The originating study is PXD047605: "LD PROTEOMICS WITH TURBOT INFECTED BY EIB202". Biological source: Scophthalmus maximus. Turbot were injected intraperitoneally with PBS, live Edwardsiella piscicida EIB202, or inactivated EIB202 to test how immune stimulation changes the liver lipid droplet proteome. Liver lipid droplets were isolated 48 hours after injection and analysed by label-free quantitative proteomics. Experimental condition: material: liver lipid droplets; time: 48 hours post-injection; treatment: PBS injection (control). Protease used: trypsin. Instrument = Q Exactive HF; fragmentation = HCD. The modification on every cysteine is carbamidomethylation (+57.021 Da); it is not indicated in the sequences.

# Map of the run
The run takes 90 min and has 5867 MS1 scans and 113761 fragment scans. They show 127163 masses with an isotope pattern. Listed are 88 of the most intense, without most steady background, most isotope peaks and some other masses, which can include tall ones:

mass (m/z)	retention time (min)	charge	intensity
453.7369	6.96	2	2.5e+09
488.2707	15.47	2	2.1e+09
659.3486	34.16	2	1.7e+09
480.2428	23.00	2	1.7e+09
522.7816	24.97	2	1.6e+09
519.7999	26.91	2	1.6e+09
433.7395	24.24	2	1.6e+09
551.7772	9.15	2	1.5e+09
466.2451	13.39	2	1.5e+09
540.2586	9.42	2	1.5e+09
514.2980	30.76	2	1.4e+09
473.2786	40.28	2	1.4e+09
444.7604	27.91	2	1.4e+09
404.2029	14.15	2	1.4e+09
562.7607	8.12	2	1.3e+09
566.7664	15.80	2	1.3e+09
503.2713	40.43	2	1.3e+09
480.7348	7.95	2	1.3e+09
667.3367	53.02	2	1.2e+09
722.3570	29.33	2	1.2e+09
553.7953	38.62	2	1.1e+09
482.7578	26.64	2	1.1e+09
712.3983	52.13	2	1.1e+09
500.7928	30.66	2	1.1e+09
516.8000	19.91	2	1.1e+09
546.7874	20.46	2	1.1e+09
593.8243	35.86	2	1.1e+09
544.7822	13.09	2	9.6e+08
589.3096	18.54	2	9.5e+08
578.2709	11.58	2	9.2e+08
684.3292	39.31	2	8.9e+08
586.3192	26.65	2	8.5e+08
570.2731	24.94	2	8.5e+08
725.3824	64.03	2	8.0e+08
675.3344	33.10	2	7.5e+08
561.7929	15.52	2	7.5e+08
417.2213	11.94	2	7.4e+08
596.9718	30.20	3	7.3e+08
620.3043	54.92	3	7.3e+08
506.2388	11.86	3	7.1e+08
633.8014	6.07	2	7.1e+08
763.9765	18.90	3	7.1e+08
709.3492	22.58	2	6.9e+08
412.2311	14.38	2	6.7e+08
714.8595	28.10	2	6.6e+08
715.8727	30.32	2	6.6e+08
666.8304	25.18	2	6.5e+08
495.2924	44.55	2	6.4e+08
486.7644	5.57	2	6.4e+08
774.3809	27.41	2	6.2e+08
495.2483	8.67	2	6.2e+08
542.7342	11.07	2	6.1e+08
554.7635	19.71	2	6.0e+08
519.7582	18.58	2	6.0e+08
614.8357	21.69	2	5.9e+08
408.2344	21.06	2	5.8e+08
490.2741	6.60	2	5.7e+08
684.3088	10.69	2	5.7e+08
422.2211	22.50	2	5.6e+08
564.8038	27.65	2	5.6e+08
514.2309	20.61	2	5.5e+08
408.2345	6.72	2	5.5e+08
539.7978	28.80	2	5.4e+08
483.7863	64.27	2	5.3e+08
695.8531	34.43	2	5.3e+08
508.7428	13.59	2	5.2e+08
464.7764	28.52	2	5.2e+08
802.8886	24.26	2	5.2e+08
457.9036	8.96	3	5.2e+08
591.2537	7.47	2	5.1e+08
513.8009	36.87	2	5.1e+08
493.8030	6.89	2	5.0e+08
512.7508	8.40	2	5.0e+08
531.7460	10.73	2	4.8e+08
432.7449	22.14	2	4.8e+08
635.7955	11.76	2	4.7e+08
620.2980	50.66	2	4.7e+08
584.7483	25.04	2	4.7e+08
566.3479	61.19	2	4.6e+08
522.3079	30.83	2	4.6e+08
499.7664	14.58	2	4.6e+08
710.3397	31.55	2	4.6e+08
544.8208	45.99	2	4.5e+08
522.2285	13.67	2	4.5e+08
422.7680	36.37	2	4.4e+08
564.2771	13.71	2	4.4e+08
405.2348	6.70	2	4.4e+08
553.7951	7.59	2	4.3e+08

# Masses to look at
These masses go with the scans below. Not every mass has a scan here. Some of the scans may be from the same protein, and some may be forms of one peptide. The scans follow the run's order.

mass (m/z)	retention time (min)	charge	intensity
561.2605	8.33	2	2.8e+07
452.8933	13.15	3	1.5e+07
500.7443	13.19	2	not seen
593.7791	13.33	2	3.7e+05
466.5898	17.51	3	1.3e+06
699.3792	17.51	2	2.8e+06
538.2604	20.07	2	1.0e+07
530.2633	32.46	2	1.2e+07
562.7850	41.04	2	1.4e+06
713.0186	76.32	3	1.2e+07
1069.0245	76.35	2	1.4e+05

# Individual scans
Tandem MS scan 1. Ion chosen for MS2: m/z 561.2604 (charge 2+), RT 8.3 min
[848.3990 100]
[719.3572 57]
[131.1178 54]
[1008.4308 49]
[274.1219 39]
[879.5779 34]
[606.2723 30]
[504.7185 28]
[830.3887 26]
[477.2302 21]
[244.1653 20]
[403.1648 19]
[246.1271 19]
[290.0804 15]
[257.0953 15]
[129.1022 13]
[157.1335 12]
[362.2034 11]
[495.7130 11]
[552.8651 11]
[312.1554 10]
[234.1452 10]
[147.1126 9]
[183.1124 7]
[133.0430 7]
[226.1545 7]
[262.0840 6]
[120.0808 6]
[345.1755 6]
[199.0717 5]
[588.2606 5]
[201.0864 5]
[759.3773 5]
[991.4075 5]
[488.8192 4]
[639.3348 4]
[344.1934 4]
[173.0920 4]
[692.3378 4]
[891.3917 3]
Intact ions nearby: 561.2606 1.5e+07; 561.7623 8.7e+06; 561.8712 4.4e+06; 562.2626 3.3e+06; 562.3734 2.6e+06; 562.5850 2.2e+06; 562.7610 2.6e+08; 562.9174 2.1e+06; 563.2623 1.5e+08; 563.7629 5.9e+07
Peak assignments: y1-H2O = 129.10; imm(C(cam)) = 133.04; y1 = 147.11; y2 = 234.15; a2 = 246.13; internal CE-CO = 262.08; b2 = 274.12; internal CE = 290.08; y3-H2O = 344.19; y3-NH3 = 345.18; y3 = 362.20; b3 = 403.16; y4 = 477.23; y8-H2O++ = 495.71; y8++ = 504.72; y5-H2O = 588.26; y5 = 606.27; y6 = 719.36; y7-H2O = 830.39; y7 = 848.40; y8-NH3 = 991.41; y8 = 1008.43
Candidate peptides: {"LCELEDQSK": 0.99}
Source protein: Staphylococcal nuclease domain-containing protein (SMAX5B_007822, A0A2U9B2D5)

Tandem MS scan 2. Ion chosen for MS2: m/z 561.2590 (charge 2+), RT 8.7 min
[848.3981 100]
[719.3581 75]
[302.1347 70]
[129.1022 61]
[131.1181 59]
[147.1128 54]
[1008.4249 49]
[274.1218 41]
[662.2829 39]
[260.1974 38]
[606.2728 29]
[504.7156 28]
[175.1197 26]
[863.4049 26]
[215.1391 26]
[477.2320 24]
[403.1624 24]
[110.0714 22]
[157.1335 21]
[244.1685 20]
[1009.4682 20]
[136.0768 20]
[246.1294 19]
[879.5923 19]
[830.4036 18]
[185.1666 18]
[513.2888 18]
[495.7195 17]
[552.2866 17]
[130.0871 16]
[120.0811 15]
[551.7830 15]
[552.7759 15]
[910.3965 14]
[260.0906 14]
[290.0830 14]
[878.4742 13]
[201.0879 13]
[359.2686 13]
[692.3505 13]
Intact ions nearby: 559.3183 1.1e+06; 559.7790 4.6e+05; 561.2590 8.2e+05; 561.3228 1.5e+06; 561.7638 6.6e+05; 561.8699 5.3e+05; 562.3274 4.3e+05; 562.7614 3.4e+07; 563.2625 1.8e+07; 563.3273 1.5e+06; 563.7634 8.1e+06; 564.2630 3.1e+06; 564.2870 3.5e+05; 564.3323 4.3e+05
The same precursor as scan 1 and at about the same time. Shared peaks include that scan's b3, y1, y4, y5, y6, y7, y8 and y8++.
Peak assignments: y1-H2O = 129.10; y1-NH3 = 130.09; y1 = 147.11; a2 = 246.13; b2 = 274.12; b3 = 403.16; y4 = 477.23; y8-H2O++ = 495.72; y8++ = 504.72; y5 = 606.27; y6 = 719.36; y7 = 848.40; y8 = 1008.42
Candidate peptides: {"LCELEDQSK": 0.99}
Source protein: Staphylococcal nuclease domain-containing protein (SMAX5B_007822, A0A2U9B2D5)

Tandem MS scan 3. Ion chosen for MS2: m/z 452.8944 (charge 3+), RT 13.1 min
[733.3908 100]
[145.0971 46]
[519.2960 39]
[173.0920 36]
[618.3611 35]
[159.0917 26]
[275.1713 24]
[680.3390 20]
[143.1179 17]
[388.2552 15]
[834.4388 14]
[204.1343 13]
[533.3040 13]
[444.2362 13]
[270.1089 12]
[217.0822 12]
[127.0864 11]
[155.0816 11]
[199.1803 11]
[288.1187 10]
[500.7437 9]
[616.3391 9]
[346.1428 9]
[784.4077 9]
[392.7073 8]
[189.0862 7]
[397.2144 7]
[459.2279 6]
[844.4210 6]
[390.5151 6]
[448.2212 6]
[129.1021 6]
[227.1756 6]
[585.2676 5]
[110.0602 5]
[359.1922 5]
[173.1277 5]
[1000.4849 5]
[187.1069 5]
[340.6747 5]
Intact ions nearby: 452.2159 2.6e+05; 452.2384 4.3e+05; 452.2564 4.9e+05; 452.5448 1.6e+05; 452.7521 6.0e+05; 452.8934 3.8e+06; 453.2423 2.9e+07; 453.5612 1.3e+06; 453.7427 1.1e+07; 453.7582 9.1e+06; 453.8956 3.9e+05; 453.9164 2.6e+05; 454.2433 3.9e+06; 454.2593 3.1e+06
Peak assignments: a2 = 143.12; imm(W) = 159.09; y8++ = 392.71; y9-H2O++ = 448.22; y10++ = 500.74; y11-NH3++ = 585.27; y8 = 784.41; y10 = 1000.48
Candidate peptides: {"GLWSEGGGTHTVR": 0.60}
Source protein: Staphylococcal nuclease domain-containing protein (SMAX5B_007822, A0A2U9B2D5), if the peptide is right
Looks chimeric with: ATDVMIAGK [z=2] - b2 = 173.09; y2 = 204.13; y3 = 275.17; b3 = 288.12; y4 = 388.26; y5 = 519.30; y6 = 618.36; y7 = 733.39; y8 = 834.44

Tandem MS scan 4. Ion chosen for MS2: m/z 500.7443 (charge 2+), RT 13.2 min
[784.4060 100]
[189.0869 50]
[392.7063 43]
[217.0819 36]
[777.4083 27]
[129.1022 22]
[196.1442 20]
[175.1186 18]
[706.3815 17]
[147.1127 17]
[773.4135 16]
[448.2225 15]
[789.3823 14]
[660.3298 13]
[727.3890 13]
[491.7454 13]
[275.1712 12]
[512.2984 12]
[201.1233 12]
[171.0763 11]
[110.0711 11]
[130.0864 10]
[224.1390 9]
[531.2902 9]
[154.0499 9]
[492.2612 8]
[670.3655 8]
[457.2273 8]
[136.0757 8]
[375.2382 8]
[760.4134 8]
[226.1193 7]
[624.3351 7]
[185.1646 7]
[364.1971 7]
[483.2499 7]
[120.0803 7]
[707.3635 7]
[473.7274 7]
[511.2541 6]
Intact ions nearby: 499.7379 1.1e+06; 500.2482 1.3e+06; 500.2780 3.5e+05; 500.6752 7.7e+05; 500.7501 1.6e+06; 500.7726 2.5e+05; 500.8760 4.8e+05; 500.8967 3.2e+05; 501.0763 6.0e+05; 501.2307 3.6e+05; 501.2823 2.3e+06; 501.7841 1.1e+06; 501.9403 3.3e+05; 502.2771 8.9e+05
Peak assignments: imm(H) = 110.07; y1 = 175.12; a2 = 189.09; internal TV = 201.12; b2 = 217.08; y7++ = 364.20; y3 = 375.24; y8++ = 392.71; y9-H2O++ = 448.22; y9++ = 457.23; precursor-H2O++ = 491.75; y4 = 512.30; y6 = 670.37; y7 = 727.39; y8 = 784.41
Candidate peptides: {"SEGGGTHTVR": 0.99}
Source protein: Staphylococcal nuclease domain-containing protein (SMAX5B_007822, A0A2U9B2D5)

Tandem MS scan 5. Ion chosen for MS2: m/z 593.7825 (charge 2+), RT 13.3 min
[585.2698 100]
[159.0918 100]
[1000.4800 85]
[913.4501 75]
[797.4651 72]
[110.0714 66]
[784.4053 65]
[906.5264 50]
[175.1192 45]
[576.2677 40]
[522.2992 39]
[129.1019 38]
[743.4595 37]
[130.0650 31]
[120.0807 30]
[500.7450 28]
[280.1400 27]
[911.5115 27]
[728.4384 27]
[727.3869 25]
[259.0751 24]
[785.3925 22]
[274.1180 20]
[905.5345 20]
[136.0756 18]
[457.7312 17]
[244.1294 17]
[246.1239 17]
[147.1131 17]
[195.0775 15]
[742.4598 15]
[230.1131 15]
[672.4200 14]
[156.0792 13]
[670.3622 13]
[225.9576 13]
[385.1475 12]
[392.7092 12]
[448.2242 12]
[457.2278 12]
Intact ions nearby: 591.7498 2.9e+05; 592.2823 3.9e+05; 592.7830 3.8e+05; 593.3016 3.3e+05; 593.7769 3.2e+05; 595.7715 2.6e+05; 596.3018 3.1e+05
Against scan 4, the neutral mass is about 186.08 Da heavier. The peaks in common include scan 4's y1, y6, y7, y8, y8++ and y9++.
Peak assignments: imm(H) = 110.07; imm(W) = 159.09; y1 = 175.12; a2 = 246.12; b2 = 274.12; b3-H2O = 385.15; y8++ = 392.71; y9-H2O++ = 448.22; y9++ = 457.23; y10++ = 500.75; precursor-NH3++ = 585.27; y6 = 670.36; y7 = 727.39; y8 = 784.41; y9 = 913.45; y10 = 1000.48
Candidate peptides: {"WSEGGGTHTVR": 0.99}
Source protein: Staphylococcal nuclease domain-containing protein (SMAX5B_007822, A0A2U9B2D5)

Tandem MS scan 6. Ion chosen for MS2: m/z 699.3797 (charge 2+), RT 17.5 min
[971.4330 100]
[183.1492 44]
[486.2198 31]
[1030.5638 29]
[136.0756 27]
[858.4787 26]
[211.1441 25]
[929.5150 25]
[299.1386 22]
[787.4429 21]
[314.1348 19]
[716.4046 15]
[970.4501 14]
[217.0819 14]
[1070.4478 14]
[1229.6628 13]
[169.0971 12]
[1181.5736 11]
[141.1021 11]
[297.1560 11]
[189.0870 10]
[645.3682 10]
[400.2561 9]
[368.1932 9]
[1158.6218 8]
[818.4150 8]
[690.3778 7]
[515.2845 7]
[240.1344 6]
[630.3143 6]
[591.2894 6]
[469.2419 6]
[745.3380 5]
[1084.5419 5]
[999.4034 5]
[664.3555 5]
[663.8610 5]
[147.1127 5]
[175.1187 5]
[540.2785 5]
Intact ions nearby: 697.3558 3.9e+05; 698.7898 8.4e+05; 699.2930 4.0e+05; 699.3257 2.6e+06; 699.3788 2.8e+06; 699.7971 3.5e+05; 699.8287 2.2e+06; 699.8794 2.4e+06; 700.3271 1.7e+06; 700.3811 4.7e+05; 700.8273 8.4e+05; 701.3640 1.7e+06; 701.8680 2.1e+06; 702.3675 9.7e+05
Peak assignments: a2 = 141.10; b2 = 169.10; y1 = 175.12; b3 = 240.13; internal PAQ = 297.16; b4 = 368.19; b5 = 469.24; b6 = 540.28; y6 = 645.37; y14++ = 663.86; precursor-H2O++ = 690.38; y7 = 716.40; y8 = 787.44; y9 = 858.48; y10 = 929.52; y11 = 1030.56; y12 = 1158.62; y13 = 1229.66
Candidate peptides: {"APAQTAAAASAALQR": 0.99}
Source protein: Staphylococcal nuclease domain-containing protein (SMAX5B_007822, A0A2U9B2D5)

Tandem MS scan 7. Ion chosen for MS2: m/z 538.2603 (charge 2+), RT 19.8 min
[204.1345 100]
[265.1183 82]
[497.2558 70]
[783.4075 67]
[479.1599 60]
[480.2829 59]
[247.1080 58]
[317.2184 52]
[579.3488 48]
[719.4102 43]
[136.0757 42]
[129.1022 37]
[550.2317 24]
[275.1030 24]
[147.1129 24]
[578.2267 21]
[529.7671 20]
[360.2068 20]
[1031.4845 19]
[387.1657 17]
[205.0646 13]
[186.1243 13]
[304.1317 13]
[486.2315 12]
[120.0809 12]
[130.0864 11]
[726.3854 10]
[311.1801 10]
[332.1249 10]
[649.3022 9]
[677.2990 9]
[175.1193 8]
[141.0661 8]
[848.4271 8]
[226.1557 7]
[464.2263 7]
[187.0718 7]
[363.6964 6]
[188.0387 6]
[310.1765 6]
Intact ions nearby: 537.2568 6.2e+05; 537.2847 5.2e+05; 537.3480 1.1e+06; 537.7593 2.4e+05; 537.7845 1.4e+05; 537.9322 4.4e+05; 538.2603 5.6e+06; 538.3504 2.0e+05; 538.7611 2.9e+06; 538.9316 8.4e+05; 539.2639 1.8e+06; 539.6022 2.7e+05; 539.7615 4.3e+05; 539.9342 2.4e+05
Peak assignments: y1-H2O = 129.10; y1-NH3 = 130.09; imm(Y) = 136.08; y1 = 147.11; y2-H2O = 186.12; y2 = 204.13; internal GM(ox) = 205.06; a2 = 265.12; b2-H2O = 275.10; internal GM(ox)V = 304.13; y3 = 317.22; b3-H2O = 332.12; y6++ = 363.70; b4-H2O = 479.16; y4 = 480.28; b5-H2O = 578.23; y5 = 579.35; y7-CH4SO = 719.41; y6 = 726.39; y7 = 783.41
Candidate peptides: {"EYGM(ox)VYLGK": 0.99}
Source protein: Staphylococcal nuclease domain-containing protein (SMAX5B_007822, A0A2U9B2D5)

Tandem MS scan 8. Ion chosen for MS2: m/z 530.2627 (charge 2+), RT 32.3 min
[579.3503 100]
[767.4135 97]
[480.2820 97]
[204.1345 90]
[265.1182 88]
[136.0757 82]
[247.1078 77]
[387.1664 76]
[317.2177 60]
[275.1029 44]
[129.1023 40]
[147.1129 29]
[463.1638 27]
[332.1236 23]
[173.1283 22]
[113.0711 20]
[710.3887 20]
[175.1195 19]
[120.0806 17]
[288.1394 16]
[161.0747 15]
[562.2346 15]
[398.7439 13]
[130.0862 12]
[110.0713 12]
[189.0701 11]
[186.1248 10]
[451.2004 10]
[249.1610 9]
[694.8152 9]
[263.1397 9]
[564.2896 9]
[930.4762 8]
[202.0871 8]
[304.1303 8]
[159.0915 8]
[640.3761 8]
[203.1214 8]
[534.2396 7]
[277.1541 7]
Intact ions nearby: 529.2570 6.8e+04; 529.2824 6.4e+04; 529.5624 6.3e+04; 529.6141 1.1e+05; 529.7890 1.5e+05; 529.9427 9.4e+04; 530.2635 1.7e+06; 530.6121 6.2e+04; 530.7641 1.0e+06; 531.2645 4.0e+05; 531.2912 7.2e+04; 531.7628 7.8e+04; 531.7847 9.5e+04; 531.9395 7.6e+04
Relative to scan 7, this peptide measures about 16.00 Da lighter. The peaks in common include scan 7's y1, y2, y3, y4 and y5. Shifted by that mass: that scan's y6 to 710.39, y7 to 767.41.
Peak assignments: y1-H2O = 129.10; y1-NH3 = 130.09; imm(Y) = 136.08; y1 = 147.11; internal GM-CO = 161.07; y2-H2O = 186.12; internal GM = 189.07; y2 = 204.13; internal YL-CO = 249.16; internal VY = 263.14; a2 = 265.12; b2-H2O = 275.10; internal YL = 277.15; internal GMV = 288.14; y3 = 317.22; b3-H2O = 332.12; internal YGMV = 451.20; b4-H2O = 463.16; y4 = 480.28; b5-H2O = 562.23; y5 = 579.35; y6 = 710.39; y7 = 767.41; y8 = 930.48
Candidate peptides: {"EYGMVYLGK": 0.99}
Source protein: Staphylococcal nuclease domain-containing protein (SMAX5B_007822, A0A2U9B2D5)

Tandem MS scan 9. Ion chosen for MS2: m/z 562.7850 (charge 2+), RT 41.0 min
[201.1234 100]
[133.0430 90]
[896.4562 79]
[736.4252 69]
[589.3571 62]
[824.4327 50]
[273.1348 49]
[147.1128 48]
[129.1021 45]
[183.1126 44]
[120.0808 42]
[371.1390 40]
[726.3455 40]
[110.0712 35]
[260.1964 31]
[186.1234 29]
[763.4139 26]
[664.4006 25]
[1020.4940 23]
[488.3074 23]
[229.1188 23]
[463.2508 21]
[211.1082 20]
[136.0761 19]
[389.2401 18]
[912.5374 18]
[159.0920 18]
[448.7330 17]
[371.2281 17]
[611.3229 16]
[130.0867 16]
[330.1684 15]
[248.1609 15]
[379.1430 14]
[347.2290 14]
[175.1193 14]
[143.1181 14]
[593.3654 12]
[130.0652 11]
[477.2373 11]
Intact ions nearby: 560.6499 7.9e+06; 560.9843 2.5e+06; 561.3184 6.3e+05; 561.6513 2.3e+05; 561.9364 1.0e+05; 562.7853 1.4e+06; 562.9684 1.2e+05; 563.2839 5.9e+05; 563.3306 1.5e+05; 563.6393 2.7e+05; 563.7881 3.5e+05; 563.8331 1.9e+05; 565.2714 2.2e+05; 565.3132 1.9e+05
Peak assignments: imm(F) = 120.08; y1-H2O = 129.10; y1-NH3 = 130.09; imm(C(cam)) = 133.04; y1 = 147.11; a2 = 201.12; b2-H2O = 211.11; b2 = 229.12; y2 = 260.20; internal TVE = 330.17; b3-H2O = 371.14; y3-H2O = 371.23; y3 = 389.24; y7++ = 448.73; internal FTVE = 477.24; y4 = 488.31; y5 = 589.36; y6 = 736.43; y7 = 896.46
Candidate peptides: {"EVCFTVEIK": 0.99}
Source protein: Staphylococcal nuclease domain-containing protein (SMAX5B_007822, A0A2U9B2D5)
Looks chimeric with: NWCAFVVTK [z=2] - y2 = 248.16; y3 = 347.23; y5 = 593.37; y6 = 664.40; y7 = 824.43

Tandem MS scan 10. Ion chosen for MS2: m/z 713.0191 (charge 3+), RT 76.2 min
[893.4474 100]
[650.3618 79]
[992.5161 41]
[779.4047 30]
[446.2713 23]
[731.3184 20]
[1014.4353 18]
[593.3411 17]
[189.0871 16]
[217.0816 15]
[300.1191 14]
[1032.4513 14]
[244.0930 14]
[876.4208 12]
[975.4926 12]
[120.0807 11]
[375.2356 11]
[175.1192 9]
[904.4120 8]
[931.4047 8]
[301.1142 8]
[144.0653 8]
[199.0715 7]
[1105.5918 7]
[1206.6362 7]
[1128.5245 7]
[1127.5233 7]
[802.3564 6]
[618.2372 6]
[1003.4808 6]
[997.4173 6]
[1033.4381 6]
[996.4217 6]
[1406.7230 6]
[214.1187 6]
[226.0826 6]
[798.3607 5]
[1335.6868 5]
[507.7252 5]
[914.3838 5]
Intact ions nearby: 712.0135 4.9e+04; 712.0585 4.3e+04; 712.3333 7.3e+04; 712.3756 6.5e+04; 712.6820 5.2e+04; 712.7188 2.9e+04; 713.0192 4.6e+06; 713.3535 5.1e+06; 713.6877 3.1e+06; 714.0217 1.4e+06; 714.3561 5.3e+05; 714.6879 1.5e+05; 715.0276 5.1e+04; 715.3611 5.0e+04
Peak assignments: imm(F) = 120.08; y1 = 175.12; a2 = 189.09; b2-H2O = 199.07; internal VN = 214.12; b2 = 217.08; internal EN-H2O = 226.08; internal EN = 244.09; b3-H2O = 300.12; internal GEN = 301.11; y3 = 375.24; y4 = 446.27; y5 = 593.34; b6 = 618.24; y6 = 650.36; b7 = 731.32; y7 = 779.40; b8 = 802.36; y8-NH3 = 876.42; y8 = 893.45; b9 = 931.40; y9-NH3 = 975.49; y9 = 992.52; b10-H2O = 1014.44; b10 = 1032.45; y10 = 1105.59; b11-H2O = 1127.52; b11-H2O 13C = 1128.52; y11 = 1206.64; y12 = 1335.69; y13 = 1406.72
Candidate peptides: {"DTTGENIAETLVNEGFATVR": 0.99}
Source protein: Staphylococcal nuclease domain-containing protein (SMAX5B_007822, A0A2U9B2D5)

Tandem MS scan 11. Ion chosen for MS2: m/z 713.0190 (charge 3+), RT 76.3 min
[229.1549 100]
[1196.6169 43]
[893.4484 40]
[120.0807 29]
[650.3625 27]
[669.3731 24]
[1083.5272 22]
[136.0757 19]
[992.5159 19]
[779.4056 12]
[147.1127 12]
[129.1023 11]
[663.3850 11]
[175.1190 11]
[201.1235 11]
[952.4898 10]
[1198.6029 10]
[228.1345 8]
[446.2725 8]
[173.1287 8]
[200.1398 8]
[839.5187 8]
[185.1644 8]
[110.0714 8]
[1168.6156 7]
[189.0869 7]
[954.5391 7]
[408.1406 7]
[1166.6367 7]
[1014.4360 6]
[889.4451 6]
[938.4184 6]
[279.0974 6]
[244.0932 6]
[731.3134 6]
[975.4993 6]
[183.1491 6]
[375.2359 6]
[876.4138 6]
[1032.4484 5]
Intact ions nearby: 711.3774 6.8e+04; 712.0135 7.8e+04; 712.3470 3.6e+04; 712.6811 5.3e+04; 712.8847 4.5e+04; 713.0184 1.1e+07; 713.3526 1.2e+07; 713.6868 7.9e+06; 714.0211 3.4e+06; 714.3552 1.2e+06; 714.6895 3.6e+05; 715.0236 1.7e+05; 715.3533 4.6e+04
Same precursor as scan 10 and at about the same time. Shared peaks include scan 10's b10, y1, y3, y4, y6, y7, y8 and y9.
Peak assignments: imm(F) = 120.08; y1 = 175.12; a2 = 189.09; y3 = 375.24; y4 = 446.27; y6 = 650.36; y7 = 779.41; y8-NH3 = 876.41; y8 = 893.45; y9-NH3 = 975.50; y9 = 992.52; b10-H2O = 1014.44; b10 = 1032.45
Candidate peptides: {"DTTGENIAETLVNEGFATVR": 0.90}
Source protein: Staphylococcal nuclease domain-containing protein (SMAX5B_007822, A0A2U9B2D5)

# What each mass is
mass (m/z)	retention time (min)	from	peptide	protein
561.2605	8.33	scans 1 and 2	LCELEDQSK	Staphylococcal nuclease domain-containing protein (A0A2U9B2D5)
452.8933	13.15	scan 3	GLWSEGGGTHTVR (uncertain)	Staphylococcal nuclease domain-containing protein (A0A2U9B2D5), if the peptide is right
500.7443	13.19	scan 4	SEGGGTHTVR	Staphylococcal nuclease domain-containing protein (A0A2U9B2D5)
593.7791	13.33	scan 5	WSEGGGTHTVR	Staphylococcal nuclease domain-containing protein (A0A2U9B2D5)
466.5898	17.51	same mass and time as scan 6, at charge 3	APAQTAAAASAALQR	Staphylococcal nuclease domain-containing protein (A0A2U9B2D5)
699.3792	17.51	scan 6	APAQTAAAASAALQR	Staphylococcal nuclease domain-containing protein (A0A2U9B2D5)
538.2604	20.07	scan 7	EYGM(ox)VYLGK	Staphylococcal nuclease domain-containing protein (A0A2U9B2D5)
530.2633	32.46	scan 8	EYGMVYLGK	Staphylococcal nuclease domain-containing protein (A0A2U9B2D5)
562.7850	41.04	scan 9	EVCFTVEIK	Staphylococcal nuclease domain-containing protein (A0A2U9B2D5)
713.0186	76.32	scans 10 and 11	DTTGENIAETLVNEGFATVR	Staphylococcal nuclease domain-containing protein (A0A2U9B2D5)
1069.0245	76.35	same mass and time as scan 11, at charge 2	DTTGENIAETLVNEGFATVR	Staphylococcal nuclease domain-containing protein (A0A2U9B2D5)

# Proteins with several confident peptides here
- Scans 1, 2, 4, 5, 6, 7, 8, 9, 10 and 11: 7 peptides of Staphylococcal nuclease domain-containing protein (SMAX5B_007822, A0A2U9B2D5). These scans cover residues 6-20, 93-101, 107-135, 149-157 and 164-174 of its 911 residues. Scan 3 may belong here too.